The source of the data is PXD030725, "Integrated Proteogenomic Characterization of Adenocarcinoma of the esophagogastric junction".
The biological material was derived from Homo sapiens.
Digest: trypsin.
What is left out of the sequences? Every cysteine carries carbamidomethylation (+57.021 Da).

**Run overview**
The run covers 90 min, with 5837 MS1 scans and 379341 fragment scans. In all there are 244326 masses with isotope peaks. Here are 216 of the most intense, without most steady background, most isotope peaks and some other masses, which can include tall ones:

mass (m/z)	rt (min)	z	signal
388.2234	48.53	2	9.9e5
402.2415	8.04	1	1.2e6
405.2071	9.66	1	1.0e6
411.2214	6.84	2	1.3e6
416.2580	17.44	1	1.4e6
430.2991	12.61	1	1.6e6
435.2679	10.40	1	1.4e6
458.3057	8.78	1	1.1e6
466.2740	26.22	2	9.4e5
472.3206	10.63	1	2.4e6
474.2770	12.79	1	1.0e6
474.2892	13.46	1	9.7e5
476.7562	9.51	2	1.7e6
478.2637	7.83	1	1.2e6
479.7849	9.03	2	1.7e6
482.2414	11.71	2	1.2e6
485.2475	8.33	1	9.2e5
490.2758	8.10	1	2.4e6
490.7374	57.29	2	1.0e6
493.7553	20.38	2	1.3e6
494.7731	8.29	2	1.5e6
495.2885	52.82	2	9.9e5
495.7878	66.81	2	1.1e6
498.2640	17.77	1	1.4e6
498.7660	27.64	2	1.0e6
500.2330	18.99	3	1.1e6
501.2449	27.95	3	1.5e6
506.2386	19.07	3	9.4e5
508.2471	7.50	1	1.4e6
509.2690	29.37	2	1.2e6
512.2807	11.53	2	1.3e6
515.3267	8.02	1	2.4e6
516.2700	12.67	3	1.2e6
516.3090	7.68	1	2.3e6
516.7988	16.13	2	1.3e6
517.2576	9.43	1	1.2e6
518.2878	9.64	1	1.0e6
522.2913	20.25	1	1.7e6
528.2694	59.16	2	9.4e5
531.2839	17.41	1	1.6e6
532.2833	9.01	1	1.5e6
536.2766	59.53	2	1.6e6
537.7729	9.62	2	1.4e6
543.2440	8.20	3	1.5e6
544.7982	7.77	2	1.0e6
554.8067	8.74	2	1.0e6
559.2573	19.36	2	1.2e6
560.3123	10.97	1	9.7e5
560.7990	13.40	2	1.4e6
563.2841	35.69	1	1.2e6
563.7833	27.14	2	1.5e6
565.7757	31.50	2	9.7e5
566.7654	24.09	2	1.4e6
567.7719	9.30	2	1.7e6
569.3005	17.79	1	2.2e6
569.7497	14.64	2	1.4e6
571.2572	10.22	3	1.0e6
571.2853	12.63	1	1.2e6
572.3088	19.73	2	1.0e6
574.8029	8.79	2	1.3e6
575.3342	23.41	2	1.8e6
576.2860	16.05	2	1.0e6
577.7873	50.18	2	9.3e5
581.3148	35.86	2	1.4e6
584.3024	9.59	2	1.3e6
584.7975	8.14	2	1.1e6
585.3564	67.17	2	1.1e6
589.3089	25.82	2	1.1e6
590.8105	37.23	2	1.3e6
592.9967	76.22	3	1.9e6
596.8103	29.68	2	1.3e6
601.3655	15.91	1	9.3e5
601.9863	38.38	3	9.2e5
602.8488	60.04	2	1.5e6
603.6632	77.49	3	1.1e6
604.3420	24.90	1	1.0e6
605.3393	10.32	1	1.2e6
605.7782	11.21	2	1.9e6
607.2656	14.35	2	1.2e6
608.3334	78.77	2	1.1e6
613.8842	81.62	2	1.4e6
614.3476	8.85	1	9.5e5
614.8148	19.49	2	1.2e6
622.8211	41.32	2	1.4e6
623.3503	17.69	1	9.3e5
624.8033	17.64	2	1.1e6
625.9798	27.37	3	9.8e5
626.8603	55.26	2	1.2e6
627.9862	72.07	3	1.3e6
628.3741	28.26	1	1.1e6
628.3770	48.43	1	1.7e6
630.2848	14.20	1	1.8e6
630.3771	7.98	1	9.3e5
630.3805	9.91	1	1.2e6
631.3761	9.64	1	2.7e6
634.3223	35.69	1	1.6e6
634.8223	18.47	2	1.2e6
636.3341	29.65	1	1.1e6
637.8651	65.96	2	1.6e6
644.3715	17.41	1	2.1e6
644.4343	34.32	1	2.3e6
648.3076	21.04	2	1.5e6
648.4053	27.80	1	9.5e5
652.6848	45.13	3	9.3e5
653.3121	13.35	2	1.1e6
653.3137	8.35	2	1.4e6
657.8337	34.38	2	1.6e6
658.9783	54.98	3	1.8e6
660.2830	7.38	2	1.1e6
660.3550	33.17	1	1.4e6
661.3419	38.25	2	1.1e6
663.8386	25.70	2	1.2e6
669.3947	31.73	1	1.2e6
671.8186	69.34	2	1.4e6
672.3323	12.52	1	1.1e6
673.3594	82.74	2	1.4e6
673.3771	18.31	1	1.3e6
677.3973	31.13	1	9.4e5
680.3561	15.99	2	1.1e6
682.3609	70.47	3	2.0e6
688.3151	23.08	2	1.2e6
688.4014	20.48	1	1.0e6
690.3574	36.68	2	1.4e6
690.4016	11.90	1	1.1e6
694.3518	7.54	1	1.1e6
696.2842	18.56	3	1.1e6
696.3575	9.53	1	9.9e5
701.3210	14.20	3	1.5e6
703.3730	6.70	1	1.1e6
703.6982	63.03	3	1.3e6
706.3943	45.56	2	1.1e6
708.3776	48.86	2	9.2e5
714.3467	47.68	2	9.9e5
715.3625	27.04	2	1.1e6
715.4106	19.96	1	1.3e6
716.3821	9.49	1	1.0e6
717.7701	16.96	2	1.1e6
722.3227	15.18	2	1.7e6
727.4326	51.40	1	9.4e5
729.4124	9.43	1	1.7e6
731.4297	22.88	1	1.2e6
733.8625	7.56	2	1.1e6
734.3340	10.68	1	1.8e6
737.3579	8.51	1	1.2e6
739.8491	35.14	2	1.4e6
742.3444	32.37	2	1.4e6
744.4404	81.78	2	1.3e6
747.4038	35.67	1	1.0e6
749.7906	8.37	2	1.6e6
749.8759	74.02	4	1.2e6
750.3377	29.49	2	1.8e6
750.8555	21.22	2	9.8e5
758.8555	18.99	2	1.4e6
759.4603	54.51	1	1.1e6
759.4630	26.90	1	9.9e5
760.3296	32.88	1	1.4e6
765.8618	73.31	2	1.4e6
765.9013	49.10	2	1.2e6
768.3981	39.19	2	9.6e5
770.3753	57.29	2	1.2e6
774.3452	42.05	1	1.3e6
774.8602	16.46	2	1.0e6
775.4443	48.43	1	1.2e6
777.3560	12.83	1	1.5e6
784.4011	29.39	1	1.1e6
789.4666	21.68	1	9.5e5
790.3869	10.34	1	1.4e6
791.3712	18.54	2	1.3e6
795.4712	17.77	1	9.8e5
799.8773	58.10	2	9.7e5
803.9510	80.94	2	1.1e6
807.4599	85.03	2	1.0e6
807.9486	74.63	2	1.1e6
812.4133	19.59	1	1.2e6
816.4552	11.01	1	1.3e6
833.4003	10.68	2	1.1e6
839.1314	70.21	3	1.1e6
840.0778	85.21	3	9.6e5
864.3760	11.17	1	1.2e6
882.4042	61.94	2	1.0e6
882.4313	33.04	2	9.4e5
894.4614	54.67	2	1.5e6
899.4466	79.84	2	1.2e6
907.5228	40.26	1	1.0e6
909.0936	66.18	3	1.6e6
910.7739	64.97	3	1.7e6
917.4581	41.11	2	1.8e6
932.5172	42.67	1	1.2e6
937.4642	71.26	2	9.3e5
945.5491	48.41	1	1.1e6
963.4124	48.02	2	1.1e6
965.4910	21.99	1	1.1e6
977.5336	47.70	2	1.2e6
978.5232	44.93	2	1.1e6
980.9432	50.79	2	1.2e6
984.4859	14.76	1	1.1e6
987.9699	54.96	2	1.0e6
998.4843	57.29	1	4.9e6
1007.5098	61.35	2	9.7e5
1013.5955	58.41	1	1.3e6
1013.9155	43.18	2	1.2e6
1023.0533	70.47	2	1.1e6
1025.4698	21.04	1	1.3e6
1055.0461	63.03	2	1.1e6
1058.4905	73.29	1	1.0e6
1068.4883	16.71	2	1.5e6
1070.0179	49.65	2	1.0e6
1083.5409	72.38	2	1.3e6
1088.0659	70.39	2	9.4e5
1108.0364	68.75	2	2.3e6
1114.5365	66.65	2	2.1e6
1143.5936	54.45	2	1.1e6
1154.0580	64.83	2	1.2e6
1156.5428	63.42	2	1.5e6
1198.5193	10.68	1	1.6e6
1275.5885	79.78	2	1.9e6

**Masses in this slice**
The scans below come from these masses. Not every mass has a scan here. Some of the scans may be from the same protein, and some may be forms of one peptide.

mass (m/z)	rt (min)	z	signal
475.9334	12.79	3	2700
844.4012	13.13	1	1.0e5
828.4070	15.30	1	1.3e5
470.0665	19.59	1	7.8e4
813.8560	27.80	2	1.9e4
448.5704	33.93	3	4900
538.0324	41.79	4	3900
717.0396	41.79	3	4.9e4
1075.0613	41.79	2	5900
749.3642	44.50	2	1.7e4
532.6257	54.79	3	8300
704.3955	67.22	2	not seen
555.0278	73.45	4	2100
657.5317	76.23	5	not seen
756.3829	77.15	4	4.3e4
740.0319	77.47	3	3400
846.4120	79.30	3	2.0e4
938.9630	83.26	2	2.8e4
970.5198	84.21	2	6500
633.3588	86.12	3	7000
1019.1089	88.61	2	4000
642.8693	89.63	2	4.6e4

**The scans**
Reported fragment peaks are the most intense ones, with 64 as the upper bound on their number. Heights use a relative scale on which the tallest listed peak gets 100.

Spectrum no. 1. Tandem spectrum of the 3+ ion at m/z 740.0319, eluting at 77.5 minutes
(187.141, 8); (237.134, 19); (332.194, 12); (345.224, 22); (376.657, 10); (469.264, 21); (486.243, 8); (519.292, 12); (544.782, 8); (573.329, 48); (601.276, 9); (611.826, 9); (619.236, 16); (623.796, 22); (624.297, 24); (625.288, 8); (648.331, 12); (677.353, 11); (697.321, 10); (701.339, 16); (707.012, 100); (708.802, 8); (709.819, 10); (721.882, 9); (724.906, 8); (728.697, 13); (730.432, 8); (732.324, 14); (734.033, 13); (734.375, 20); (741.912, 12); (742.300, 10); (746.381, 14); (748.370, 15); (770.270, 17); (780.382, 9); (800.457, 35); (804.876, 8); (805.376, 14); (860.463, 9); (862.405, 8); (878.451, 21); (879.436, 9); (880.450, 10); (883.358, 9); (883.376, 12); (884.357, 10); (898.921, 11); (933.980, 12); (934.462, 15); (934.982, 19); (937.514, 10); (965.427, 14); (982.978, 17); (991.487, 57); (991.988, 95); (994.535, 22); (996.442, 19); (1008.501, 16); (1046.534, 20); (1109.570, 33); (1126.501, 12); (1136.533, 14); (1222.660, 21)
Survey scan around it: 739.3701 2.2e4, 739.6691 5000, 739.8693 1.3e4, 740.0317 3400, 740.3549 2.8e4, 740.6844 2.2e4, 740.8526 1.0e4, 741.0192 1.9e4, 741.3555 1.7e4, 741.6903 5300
Ion assignments: 237.134 [b2]; 345.224 [y3]; 469.264 [y8²⁺]; 573.329 [y5]; 611.826 [y11²⁺]; 707.012 [y19³⁺]; 709.819 [b13²⁺]; 724.906 [y13²⁺]; 734.033 [prec-H2O³⁺]; 770.270 [b7]; 800.457 [y7]; 883.358 [b8]; 884.357 [b8+i]; 933.980 [y17²⁺]; 937.514 [y8]; 982.978 [y18-NH3²⁺]; 991.487 [y18²⁺]; 991.988 [y18²⁺+i]; 994.535 [y9]; 996.442 [b9]; 1109.570 [y10]; 1222.660 [y11]
Rank 1: VHN[Deamidated]GMDDLILDGHNILDGLR (prob. 0.80)
From: Golgi SNAP receptor complex member 2 (GOSR2, O14653), if the peptide is right

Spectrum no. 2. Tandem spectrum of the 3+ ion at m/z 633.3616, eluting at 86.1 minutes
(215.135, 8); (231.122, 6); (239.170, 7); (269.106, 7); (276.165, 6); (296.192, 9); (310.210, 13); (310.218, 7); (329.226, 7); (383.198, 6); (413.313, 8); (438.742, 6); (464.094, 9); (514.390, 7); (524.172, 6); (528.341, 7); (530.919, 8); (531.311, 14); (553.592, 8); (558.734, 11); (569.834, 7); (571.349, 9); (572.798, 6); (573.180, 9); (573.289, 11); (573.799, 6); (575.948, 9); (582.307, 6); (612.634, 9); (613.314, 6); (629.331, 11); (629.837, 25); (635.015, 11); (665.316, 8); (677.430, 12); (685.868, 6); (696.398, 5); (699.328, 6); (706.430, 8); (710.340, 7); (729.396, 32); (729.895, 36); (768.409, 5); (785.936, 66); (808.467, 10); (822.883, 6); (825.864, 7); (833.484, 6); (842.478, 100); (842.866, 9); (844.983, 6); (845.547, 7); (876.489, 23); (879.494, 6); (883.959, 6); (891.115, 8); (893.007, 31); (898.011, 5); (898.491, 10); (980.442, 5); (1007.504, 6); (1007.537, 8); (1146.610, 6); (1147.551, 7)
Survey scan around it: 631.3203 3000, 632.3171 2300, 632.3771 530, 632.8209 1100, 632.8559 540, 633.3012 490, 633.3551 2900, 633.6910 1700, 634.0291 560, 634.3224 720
Ion assignments: 269.106 [internal HM]; 310.210 [b3-H2O]; 438.742 [y8²⁺]; 528.341 [b5]; 531.311 [y5]; 572.798 [y10²⁺]; 629.331 [y11²⁺]; 685.868 [y12²⁺]; 729.396 [y13²⁺]; 729.895 [y13²⁺+i]; 785.936 [y14²⁺]; 833.484 [y15-H2O²⁺]; 842.478 [y15²⁺]; 876.489 [y8]; 893.007 [y16²⁺]; 1007.537 [y9]
Rank 1: LTLLSLLHMPFTIAAEK (prob. 0.99)
From: Antigen peptide transporter 2 (TAP2, Q03519)

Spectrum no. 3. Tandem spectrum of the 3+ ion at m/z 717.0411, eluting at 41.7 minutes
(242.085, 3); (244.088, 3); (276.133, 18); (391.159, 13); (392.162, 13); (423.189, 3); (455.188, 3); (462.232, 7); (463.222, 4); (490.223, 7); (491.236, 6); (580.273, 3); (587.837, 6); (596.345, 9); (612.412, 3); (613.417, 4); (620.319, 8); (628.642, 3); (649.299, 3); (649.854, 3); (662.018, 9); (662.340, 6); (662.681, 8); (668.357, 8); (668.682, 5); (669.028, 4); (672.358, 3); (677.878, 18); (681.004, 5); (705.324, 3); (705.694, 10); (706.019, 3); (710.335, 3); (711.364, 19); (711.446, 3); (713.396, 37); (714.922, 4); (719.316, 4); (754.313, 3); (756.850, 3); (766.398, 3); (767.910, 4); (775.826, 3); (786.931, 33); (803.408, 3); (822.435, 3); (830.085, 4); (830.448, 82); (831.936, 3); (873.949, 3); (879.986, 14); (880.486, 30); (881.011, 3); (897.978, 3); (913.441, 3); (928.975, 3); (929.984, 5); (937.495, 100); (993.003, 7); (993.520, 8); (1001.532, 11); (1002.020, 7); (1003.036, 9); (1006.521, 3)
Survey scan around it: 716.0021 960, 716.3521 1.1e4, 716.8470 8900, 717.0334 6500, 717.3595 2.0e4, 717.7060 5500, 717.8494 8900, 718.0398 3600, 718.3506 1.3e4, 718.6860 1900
Ion assignments: 276.133 [b2]; 391.159 [b3]; 462.232 [a4]; 490.223 [b4]; 587.837 [y10-NH3²⁺]; 596.345 [y10²⁺]; 612.412 [y5]; 677.878 [y11²⁺]; 711.364 [prec-NH3³⁺]; 713.396 [y12²⁺]; 786.931 [y13²⁺]; 830.448 [y14²⁺]; 879.986 [y15²⁺]; 928.975 [y16-NH3²⁺]; 937.495 [y16²⁺]; 993.003 [b17-H2O²⁺]; 1001.532 [y17²⁺]; 1002.020 [b17²⁺]
Rank 1: FQDVSFAYPNRPDRPVLK (prob. 0.99)
From: Antigen peptide transporter 2 (TAP2, Q03519)

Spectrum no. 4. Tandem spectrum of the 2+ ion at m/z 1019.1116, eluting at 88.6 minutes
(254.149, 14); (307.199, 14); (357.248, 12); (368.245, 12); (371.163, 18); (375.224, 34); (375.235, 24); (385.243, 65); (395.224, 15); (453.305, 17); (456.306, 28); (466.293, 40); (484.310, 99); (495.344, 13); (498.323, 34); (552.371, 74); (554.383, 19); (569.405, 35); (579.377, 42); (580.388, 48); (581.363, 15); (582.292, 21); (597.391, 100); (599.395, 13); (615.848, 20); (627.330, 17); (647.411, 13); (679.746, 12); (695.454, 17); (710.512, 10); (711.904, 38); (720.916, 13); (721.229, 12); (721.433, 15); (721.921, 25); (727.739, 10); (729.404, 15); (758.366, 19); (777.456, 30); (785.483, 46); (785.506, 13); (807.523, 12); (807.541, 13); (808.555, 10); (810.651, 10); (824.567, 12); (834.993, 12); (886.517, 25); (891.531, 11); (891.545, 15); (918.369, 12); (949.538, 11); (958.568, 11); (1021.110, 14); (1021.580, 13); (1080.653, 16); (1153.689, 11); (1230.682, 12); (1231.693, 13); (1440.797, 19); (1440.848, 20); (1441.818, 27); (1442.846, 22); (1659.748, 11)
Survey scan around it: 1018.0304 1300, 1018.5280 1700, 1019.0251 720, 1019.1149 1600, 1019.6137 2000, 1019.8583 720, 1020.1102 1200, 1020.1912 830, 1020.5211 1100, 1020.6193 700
Ion assignments: no ion series assigned
Rank 1: unassigned

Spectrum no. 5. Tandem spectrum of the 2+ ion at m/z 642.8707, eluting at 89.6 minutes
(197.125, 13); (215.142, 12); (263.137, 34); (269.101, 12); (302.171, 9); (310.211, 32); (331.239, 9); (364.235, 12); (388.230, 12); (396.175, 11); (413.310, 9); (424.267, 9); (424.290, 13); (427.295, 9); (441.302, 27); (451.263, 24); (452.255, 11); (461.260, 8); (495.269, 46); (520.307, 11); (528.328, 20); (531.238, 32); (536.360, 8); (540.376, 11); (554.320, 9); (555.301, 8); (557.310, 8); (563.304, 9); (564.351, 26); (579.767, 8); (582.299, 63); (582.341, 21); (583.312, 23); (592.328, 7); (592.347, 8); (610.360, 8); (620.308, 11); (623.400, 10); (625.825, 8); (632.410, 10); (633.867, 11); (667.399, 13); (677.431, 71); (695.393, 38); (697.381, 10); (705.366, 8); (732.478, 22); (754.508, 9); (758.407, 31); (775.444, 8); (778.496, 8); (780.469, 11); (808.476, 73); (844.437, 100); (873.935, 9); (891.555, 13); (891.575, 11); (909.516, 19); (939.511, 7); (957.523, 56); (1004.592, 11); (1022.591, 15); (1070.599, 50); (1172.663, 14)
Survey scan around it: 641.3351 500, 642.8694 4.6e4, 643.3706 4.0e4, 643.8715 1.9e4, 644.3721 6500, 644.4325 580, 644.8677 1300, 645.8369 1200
Ion assignments: 197.125 [b2-H2O]; 215.142 [b2]; 263.137 [y2]; 310.211 [b3-H2O]; 364.235 [internal LLH]; 413.310 [a4]; 441.302 [b4]; 451.263 [internal SLLH]; 531.238 [y4]; 623.400 [b6-H2O]; 633.867 [prec-H2O²⁺]; 754.508 [b7]; 844.437 [y7]; 891.575 [b8]; 939.511 [y8-H2O]; 957.523 [y8]; 1004.592 [b9-H2O]; 1022.591 [b9]; 1070.599 [y9]
Rank 1: LTLLSLLHMPF (prob. 0.99)
From: Antigen peptide transporter 2 (TAP2, Q03519)

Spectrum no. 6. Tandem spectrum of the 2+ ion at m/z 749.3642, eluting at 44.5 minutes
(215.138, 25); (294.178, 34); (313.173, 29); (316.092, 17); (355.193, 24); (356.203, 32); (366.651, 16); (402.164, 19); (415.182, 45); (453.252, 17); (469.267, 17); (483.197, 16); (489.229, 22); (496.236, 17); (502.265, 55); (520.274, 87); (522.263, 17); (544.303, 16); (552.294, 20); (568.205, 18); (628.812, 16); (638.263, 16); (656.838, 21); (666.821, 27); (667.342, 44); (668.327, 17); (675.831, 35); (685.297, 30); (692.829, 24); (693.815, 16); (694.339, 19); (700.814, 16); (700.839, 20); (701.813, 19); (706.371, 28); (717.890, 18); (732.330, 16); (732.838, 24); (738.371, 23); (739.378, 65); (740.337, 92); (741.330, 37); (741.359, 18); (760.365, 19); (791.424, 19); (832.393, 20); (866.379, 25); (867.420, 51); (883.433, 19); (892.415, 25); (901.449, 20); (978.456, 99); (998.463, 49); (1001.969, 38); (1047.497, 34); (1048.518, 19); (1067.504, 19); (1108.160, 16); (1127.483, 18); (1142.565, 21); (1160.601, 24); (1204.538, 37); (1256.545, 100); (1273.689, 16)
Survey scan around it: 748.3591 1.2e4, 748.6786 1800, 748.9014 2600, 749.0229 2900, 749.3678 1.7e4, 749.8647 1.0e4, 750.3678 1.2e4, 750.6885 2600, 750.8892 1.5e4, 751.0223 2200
Ion assignments: 294.178 [y2]; 355.193 [internal PEK]; 502.265 [y4-H2O]; 520.274 [y4]; 666.821 [b11²⁺]; 667.342 [y5]; 692.829 [y11²⁺]; 738.371 [y6]; 760.365 [b6]; 867.420 [y7]; 978.456 [b8]; 998.463 [y8]; 1204.538 [b10]; 1256.545 [y10]
Rank 1: IKEEMEAFPEKF (prob. 0.99)
From: Proteasome assembly chaperone 4 (PSMG4, Q5JS54)

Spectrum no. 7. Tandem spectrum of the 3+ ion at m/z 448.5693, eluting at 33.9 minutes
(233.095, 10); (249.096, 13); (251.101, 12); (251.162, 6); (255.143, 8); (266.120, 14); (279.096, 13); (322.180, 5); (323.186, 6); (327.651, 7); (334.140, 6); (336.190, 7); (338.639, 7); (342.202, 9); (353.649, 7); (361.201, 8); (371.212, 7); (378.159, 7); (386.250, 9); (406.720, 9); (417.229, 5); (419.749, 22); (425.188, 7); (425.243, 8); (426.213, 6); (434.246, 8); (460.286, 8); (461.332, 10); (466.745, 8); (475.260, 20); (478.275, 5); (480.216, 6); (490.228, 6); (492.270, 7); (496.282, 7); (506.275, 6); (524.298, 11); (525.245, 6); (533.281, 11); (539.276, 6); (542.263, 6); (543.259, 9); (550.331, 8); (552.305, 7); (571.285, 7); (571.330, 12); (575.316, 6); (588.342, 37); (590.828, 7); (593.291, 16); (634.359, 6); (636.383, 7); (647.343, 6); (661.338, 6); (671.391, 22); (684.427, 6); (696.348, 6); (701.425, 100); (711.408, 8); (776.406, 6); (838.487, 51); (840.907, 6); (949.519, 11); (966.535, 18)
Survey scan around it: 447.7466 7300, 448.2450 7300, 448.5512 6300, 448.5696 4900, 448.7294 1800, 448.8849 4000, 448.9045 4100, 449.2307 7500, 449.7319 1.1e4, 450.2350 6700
Ion assignments: 251.101 [a2]; 279.096 [b2]; 378.159 [b3]; 419.749 [y7²⁺]; 460.286 [y4]; 475.260 [y8-NH3²⁺]; 478.275 [internal VQHL]; 480.216 [internal DVQH]; 524.298 [y9-H2O²⁺]; 571.330 [y5-NH3]; 588.342 [y5]; 590.828 [y10²⁺]; 701.425 [y6]; 838.487 [y7]; 949.519 [y8-NH3]; 966.535 [y8]
Rank 1: YDVQHLQTALR (prob. 0.99)
From: Golgi SNAP receptor complex member 2 (GOSR2, O14653)

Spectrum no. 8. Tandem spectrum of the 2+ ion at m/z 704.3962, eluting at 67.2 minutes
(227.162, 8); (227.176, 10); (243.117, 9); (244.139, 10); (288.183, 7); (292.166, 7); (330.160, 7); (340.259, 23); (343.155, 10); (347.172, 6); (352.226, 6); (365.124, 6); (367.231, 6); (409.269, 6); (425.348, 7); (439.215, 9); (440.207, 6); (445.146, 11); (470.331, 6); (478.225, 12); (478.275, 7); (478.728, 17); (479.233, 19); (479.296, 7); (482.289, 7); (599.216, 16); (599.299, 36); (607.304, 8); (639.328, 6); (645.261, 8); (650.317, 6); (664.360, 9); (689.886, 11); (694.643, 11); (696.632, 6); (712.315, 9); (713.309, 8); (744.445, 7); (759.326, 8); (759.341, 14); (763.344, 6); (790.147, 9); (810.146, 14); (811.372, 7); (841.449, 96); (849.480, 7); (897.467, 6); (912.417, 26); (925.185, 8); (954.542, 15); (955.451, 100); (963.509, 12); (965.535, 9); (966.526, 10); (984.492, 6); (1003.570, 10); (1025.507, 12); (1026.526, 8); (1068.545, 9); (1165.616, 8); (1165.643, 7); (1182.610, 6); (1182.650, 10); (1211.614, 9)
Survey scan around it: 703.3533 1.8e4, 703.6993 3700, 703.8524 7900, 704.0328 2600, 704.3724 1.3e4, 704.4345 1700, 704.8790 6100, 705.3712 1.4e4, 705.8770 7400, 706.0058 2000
Ion assignments: 227.176 [b2]; 340.259 [b3]; 478.225 [y8²⁺]; 599.299 [y5]; 759.341 [y6]; 955.451 [y8]; 1068.545 [y9]
Rank 1: ILLLPVCPPEEK (prob. 0.75)
From: Glutathione S-transferase A1 (GSTA1, P08263), if the peptide is right

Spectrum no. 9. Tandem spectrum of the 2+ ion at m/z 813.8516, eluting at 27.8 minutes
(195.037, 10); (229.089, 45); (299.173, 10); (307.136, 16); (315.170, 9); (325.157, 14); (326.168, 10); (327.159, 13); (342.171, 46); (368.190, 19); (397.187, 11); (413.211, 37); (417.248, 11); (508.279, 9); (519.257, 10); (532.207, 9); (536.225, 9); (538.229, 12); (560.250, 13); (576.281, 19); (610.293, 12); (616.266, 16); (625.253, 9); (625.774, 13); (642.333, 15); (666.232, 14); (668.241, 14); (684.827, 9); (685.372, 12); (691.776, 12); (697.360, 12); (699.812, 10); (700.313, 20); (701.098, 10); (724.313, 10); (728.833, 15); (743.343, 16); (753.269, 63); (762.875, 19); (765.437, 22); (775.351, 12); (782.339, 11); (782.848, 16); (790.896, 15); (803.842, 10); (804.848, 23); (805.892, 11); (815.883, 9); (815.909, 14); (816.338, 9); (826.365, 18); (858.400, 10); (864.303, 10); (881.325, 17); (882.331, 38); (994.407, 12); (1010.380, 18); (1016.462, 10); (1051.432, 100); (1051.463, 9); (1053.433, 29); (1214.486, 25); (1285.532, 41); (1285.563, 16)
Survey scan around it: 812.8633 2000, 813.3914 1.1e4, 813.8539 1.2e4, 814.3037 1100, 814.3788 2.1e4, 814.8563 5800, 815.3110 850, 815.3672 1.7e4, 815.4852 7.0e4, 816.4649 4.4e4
Ion assignments: 229.089 [b2]; 325.157 [b3-NH3]; 342.171 [b3]; 413.211 [b4]; 576.281 [b5]; 616.266 [b6-NH3]; 666.232 [y5]; 699.812 [y12²⁺]; 753.269 [y6]; 804.848 [prec-H2O²⁺]; 864.303 [y7-NH3]; 881.325 [y7]; 994.407 [y8]; 1051.432 [y9]; 1214.486 [y10]; 1285.532 [y11]
Rank 1: NNIAYGLQSCEDDK (prob. 0.99)
From: Antigen peptide transporter 2 (TAP2, Q03519)

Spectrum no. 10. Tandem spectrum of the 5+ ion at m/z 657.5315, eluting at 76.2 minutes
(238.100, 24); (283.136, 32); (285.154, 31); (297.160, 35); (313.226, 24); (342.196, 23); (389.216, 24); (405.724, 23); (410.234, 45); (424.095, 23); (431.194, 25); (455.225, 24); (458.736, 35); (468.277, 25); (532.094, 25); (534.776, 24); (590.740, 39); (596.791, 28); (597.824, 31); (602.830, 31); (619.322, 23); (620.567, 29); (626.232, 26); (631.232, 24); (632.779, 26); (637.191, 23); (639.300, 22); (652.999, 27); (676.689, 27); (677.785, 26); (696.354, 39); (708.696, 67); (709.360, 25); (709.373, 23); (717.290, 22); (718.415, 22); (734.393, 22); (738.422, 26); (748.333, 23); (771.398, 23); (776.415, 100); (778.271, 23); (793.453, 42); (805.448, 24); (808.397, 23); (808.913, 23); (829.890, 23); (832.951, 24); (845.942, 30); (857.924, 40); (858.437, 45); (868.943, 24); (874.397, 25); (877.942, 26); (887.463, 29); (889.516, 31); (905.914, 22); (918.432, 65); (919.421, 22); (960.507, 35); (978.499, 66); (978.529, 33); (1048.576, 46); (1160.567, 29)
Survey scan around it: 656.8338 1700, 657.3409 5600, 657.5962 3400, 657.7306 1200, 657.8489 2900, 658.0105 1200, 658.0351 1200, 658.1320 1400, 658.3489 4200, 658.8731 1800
Ion assignments: 708.696 [y21³⁺]; 734.393 [y6]; 776.415 [b15-H2O²⁺]; 805.448 [y7]; 808.397 [y15²⁺]; 857.924 [y16²⁺]; 887.463 [b8]; 960.507 [y9-NH3]; 978.499 [y19²⁺]; 1048.576 [y10]; 1160.567 [b10]
Rank 1: KDLSQAPFSWPAGALVAQACHAATAALHTHR (prob. 0.90)
From: Putative peptidyl-tRNA hydrolase PTRHD1 (PTRHD1, Q6GMV3)

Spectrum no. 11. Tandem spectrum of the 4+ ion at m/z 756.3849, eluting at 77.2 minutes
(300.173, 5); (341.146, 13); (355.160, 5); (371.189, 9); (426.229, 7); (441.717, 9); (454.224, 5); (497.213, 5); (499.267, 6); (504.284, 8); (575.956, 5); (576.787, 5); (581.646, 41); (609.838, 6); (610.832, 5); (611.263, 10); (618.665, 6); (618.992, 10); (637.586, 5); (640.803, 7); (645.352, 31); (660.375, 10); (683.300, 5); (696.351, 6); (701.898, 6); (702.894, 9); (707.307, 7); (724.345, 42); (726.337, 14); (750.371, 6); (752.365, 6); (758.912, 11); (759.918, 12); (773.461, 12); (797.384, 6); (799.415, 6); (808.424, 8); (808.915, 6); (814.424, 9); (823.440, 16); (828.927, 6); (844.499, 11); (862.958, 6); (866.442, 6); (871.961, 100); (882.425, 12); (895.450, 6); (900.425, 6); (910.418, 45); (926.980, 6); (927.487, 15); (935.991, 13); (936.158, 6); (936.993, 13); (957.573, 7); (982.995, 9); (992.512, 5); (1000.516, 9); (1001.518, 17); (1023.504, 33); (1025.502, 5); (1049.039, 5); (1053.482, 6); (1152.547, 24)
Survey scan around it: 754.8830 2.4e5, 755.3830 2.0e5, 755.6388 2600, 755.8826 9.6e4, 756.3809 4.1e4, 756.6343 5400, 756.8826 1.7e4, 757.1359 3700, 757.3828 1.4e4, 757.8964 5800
Ion assignments: 341.146 [internal PEN]; 355.160 [internal EQP]; 371.189 [internal LEQ]; 454.224 [internal PENI]; 497.213 [internal IDHM]; 504.284 [y4]; 576.787 [b9²⁺]; 581.646 [y15³⁺]; 609.838 [y10²⁺]; 611.263 [b5]; 640.803 [b10²⁺]; 645.352 [y11²⁺]; 660.375 [y5]; 696.351 [a6]; 701.898 [y12²⁺]; 707.307 [b6-NH3]; 724.345 [b6]; 758.912 [y13²⁺]; 773.461 [y6]; 814.424 [y14-H2O²⁺]; 823.440 [y14²⁺]; 844.499 [y7]; 862.958 [y15-H2O²⁺]; 871.961 [y15²⁺]; 882.425 [a7]; 910.418 [b7]; 926.980 [y16-H2O²⁺]; 927.487 [y16-NH3²⁺]; 935.991 [y16²⁺]; 957.573 [y8]; 1000.516 [y17²⁺]; 1023.504 [b8]; 1152.547 [b9]
Rank 1: NIDHMLWLEQPENIATCIALRPYPK (prob. 0.99)
From: Putative peptidyl-tRNA hydrolase PTRHD1 (PTRHD1, Q6GMV3)

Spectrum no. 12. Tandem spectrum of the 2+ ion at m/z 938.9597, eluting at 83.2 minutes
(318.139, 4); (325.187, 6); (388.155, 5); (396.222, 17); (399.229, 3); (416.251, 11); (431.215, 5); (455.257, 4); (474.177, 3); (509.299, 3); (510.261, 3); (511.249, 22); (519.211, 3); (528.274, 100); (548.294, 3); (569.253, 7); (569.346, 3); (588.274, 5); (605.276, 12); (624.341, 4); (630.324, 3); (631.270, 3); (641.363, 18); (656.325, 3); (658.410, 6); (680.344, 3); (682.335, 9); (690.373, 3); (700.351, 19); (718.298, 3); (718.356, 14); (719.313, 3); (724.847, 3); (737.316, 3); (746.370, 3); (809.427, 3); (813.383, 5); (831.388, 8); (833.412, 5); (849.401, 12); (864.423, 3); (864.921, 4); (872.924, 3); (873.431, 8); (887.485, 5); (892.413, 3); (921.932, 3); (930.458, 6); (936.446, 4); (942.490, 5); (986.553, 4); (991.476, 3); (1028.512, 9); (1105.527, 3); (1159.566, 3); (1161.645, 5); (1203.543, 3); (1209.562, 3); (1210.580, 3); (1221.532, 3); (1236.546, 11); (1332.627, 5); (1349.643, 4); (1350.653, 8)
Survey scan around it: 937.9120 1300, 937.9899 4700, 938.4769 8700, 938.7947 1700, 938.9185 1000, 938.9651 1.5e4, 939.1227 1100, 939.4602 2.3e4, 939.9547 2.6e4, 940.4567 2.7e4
Ion assignments: 318.139 [y3]; 325.187 [internal PLN]; 396.222 [internal PLNA]; 431.215 [internal DTTL]; 511.249 [y5-NH3]; 528.274 [y5]; 605.276 [b6]; 624.341 [y6-NH3]; 641.363 [y6]; 700.351 [b7-H2O]; 718.356 [b7]; 831.388 [b8-H2O]; 849.401 [b8]; 930.458 [prec-NH3²⁺]; 936.446 [b9]; 1028.512 [y9]; 1159.566 [y10]; 1236.546 [b11]; 1332.627 [b12-NH3]; 1349.643 [b12]
Rank 1: LSSDTTLMSNWLPLNAN (prob. 0.90)
From: Antigen peptide transporter 2 (TAP2, Q03519)

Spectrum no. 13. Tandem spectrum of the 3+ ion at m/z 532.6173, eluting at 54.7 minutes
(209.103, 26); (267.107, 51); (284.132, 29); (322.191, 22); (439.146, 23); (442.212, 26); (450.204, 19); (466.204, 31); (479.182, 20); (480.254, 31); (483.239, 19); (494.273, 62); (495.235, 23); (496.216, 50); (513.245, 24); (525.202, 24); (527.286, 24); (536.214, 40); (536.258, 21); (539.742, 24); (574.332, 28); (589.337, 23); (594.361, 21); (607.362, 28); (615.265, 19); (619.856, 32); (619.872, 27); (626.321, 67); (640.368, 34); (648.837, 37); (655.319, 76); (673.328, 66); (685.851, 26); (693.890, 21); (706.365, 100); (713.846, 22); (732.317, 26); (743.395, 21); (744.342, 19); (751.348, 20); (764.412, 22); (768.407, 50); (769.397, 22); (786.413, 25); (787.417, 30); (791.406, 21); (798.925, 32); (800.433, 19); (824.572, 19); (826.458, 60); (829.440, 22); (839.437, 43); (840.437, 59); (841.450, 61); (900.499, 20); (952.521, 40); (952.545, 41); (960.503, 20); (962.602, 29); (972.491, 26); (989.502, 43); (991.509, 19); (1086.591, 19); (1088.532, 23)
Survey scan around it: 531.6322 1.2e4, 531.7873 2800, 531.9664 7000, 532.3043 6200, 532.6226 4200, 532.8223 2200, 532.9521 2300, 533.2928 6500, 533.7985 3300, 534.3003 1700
Ion assignments: 267.107 [y2-NH3]; 284.132 [y2]; 494.273 [b5]; 495.235 [y4-H2O]; 496.216 [y4-NH3]; 513.245 [y4]; 589.337 [b6-H2O]; 607.362 [b6]; 626.321 [y5]; 706.365 [y12²⁺]; 826.458 [y7]; 839.437 [b8-H2O]; 952.521 [b9-H2O]; 972.491 [y8-NH3]; 989.502 [y8]
Rank 1: ALTAHLYSLLQTQH (prob. 0.99)
From: Arfaptin-2 (ARFIP2, P53365)

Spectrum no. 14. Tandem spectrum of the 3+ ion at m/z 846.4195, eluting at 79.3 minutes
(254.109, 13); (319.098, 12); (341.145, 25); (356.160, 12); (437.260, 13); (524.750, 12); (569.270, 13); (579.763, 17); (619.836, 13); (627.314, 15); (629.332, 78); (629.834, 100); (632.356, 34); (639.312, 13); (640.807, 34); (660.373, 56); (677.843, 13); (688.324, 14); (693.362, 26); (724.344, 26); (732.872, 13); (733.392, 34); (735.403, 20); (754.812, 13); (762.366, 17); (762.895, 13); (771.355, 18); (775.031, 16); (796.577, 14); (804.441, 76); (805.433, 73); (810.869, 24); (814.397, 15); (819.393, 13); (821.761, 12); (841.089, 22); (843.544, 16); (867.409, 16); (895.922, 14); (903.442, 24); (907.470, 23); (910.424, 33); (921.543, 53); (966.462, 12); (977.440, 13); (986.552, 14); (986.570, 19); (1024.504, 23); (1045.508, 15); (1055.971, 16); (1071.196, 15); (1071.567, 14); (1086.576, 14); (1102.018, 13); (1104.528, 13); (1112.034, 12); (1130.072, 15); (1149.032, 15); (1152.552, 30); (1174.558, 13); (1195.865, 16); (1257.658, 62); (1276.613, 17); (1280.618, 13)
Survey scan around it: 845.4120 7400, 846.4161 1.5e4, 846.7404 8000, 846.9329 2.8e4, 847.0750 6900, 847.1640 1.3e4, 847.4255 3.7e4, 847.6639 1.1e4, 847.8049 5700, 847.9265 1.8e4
Against scan 11, this peptide measures about 485.27 Da lighter. Recurring here: scan 11's b6, b7, b9 and b10²⁺. Moved by the same mass, divided by the ion's charge: that scan's y15²⁺ to 629.332 (y11²⁺ here), y16²⁺ to 693.362 (y12²⁺ here).
Ion assignments: 341.145 [internal PEN]; 629.332 [y11²⁺]; 629.834 [y11²⁺+i]; 632.356 [y5]; 640.807 [b10²⁺]; 693.362 [y12²⁺]; 724.344 [b6]; 733.392 [y6]; 804.441 [y7]; 805.433 [y14-H2O²⁺]; 810.869 [b13²⁺]; 867.409 [b14²⁺]; 907.470 [y15²⁺]; 910.424 [b7]; 1152.552 [b9]; 1257.658 [y11]; 1280.618 [b10]
Rank 1: NIDHMLWLEQPENIATCIALR (prob. 0.90)
From: Putative peptidyl-tRNA hydrolase PTRHD1 (PTRHD1, Q6GMV3)

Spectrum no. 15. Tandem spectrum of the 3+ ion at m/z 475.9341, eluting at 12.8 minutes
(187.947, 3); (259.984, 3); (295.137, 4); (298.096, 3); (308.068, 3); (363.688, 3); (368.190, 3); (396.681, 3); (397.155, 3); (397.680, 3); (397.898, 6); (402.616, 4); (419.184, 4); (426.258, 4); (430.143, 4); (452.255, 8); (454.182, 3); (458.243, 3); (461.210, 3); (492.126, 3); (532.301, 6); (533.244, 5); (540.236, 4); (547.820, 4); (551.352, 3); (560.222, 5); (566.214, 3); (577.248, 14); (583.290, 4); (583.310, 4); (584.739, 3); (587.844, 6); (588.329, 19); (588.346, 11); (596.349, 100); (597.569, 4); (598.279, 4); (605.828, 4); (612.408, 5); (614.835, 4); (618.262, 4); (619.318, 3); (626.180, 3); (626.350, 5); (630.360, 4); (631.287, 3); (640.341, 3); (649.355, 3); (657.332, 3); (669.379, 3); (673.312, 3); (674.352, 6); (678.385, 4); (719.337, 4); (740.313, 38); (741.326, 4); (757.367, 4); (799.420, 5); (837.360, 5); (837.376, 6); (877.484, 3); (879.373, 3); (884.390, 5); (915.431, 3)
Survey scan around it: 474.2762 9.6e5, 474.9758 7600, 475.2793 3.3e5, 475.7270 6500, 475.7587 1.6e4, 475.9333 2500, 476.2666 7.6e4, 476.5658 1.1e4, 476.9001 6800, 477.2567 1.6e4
Ion assignments: 452.255 [y11³⁺]; 547.820 [y9²⁺]; 587.844 [y10-NH3²⁺]; 596.349 [y10²⁺]; 612.408 [y5]; 640.341 [b11²⁺]; 669.379 [y11-NH3²⁺]
Rank 1: AYPNRPDRPVLK (prob. 0.30)
From: Antigen peptide transporter 2 (TAP2, Q03519), if the peptide is right

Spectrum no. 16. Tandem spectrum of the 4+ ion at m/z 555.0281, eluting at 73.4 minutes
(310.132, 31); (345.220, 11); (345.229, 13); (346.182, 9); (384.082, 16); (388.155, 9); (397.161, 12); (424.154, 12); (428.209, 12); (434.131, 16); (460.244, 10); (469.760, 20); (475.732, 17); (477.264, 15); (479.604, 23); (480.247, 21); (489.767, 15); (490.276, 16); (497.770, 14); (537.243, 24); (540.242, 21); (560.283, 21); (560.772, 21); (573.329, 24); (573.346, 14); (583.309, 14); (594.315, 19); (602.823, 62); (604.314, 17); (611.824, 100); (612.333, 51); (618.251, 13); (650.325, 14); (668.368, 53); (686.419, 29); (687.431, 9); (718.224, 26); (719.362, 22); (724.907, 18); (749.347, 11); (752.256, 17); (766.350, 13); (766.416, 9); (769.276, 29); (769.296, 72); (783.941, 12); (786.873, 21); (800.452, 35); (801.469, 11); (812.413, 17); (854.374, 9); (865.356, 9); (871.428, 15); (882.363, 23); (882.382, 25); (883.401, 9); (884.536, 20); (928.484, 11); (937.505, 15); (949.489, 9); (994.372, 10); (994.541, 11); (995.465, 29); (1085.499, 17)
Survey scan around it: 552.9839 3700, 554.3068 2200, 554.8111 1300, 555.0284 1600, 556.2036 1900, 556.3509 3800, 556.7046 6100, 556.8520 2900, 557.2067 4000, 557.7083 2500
Ion assignments: 345.220 [y3]; 424.154 [internal DGHN]; 460.244 [y4]; 497.770 [y9²⁺]; 560.283 [y15³⁺]; 573.329 [y5]; 602.823 [y11-H2O²⁺]; 611.824 [y11²⁺]; 668.368 [y12²⁺]; 686.419 [y6]; 724.907 [y13²⁺]; 752.256 [b7-NH3]; 766.350 [b14²⁺]; 769.296 [b7]; 800.452 [y7]; 854.374 [a8]; 865.356 [b8-NH3]; 882.382 [b8]; 937.505 [y8]; 994.541 [y9]; 995.465 [b9]
Rank 1: VHNGMDDLILDGHNILDGLR (prob. 0.99)
From: Golgi SNAP receptor complex member 2 (GOSR2, O14653)

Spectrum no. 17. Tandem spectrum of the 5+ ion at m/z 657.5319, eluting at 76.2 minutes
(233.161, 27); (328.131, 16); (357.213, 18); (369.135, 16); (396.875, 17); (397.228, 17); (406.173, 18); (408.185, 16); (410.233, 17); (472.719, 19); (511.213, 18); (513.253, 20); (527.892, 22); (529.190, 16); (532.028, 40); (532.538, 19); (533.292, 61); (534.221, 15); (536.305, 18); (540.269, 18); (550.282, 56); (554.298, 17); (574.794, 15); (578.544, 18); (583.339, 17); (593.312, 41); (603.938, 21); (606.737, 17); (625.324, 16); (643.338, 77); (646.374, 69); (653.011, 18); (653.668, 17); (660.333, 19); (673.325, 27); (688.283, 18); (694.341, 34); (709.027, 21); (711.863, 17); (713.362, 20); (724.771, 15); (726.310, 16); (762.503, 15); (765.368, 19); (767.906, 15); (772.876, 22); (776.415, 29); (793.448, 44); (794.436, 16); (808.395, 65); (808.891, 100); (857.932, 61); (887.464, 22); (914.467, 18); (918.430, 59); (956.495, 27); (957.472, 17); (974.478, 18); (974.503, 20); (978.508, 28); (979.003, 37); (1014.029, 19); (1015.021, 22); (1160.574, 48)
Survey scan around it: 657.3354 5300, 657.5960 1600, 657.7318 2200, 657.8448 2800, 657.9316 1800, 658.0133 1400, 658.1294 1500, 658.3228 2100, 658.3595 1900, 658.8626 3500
The same precursor as scan 10 and at about the same time. Recurring here: that scan's b8, b10, y15²⁺, y16²⁺ and y19²⁺.
Ion assignments: 357.213 [b3]; 369.135 [internal ACH]; 550.282 [y4]; 554.298 [b5-H2O]; 593.312 [y11²⁺]; 625.324 [b6-H2O]; 643.338 [b6]; 673.325 [y12²⁺]; 772.876 [y14²⁺]; 776.415 [b15-H2O²⁺]; 808.395 [y15²⁺]; 808.891 [y15²⁺+i]; 857.932 [y16²⁺]; 887.464 [b8]; 914.467 [y17²⁺]; 956.495 [b9-H2O]; 957.472 [b9-NH3]; 974.503 [b9]; 978.508 [y19²⁺]; 979.003 [y19²⁺+i]; 1014.029 [y20²⁺]; 1160.574 [b10]
Rank 1: KDLSQAPFSWPAGALVAQACHAATAALHTHR (prob. 0.90)
From: Putative peptidyl-tRNA hydrolase PTRHD1 (PTRHD1, Q6GMV3)

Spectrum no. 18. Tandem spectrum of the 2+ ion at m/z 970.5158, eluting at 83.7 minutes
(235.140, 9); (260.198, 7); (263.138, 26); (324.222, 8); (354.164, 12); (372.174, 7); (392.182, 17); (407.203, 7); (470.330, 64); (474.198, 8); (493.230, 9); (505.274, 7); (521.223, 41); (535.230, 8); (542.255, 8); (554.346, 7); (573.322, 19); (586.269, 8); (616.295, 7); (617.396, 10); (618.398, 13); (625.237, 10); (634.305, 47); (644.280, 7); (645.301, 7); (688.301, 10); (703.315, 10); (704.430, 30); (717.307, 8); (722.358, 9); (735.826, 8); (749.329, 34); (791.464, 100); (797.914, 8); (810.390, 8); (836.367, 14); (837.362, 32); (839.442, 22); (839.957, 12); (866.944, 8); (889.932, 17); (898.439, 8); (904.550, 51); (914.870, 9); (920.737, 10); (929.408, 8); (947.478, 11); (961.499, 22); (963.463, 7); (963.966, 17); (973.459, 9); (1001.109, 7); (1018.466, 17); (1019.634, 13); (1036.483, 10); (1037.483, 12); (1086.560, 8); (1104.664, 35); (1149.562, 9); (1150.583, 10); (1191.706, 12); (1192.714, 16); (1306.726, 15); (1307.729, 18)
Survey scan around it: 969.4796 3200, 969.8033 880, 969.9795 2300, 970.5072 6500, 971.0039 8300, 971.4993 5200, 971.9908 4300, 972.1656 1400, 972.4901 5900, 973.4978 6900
Ion assignments: 235.140 [a2]; 260.198 [y2]; 263.138 [b2]; 354.164 [internal EEL-H2O]; 372.174 [internal EEL]; 392.182 [b3]; 470.330 [y4]; 493.230 [a4]; 521.223 [b4]; 616.295 [b5-H2O]; 617.396 [y5]; 634.305 [b5]; 704.430 [y6]; 749.329 [b6]; 791.464 [y7]; 836.367 [b7]; 839.442 [y15²⁺]; 904.550 [y8]; 961.499 [prec-H2O²⁺]; 1018.466 [b9-H2O]; 1036.483 [b9]; 1037.483 [b9+i]; 1104.664 [y10]; 1149.562 [b10]; 1191.706 [y11]; 1192.714 [y11+i]; 1306.726 [y12]; 1307.729 [y12+i]
Rank 1: YVEELDSSLISSFPLLK (prob. 0.99)
From: Glutathione S-transferase A1 (GSTA1, P08263) (or a close relative)

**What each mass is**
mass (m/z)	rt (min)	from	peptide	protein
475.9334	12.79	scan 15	AYPNRPDRPVLK (only a guess)	TAP2, if the peptide is right
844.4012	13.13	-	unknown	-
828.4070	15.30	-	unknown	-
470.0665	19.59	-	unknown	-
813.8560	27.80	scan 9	NNIAYGLQSCEDDK	TAP2
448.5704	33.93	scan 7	YDVQHLQTALR	GOSR2
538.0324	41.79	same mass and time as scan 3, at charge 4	FQDVSFAYPNRPDRPVLK	TAP2
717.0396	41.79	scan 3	FQDVSFAYPNRPDRPVLK	TAP2
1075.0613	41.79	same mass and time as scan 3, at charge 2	FQDVSFAYPNRPDRPVLK	TAP2
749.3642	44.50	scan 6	IKEEMEAFPEKF	PSMG4
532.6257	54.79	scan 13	ALTAHLYSLLQTQH	ARFIP2
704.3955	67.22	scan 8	ILLLPVCPPEEK (uncertain)	GSTA1, if the peptide is right
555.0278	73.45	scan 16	VHNGMDDLILDGHNILDGLR	GOSR2
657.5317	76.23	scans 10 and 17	KDLSQAPFSWPAGALVAQACHAATAALHTHR	PTRHD1
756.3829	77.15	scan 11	NIDHMLWLEQPENIATCIALRPYPK	PTRHD1
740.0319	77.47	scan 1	VHN[Deamidated]GMDDLILDGHNILDGLR (uncertain)	GOSR2, if the peptide is right
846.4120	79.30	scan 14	NIDHMLWLEQPENIATCIALR	PTRHD1
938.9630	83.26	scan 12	LSSDTTLMSNWLPLNAN	TAP2
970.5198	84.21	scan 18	YVEELDSSLISSFPLLK	GSTA1 (or a close relative)
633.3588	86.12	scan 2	LTLLSLLHMPFTIAAEK	TAP2
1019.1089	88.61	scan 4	unknown	-
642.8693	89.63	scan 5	LTLLSLLHMPF	TAP2

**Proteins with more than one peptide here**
- Scans 2, 3, 5, 9 and 12: 5 peptides of Antigen peptide transporter 2 (TAP2, Q03519). These scans cover residues 253-269, 292-308, 470-487 and 562-575 of its 686 residues. Scan 15 may belong here too.
- Scans 7 and 16: 2 peptides of Golgi SNAP receptor complex member 2 (GOSR2, O14653). These scans cover residues 75-85 and 133-152 of its 212 residues. Scan 1 may belong here too.
- Scans 10, 11, 14 and 17: 3 peptides of Putative peptidyl-tRNA hydrolase PTRHD1 (PTRHD1, Q6GMV3). These scans cover residues 33-63 and 102-126 of its 140 residues.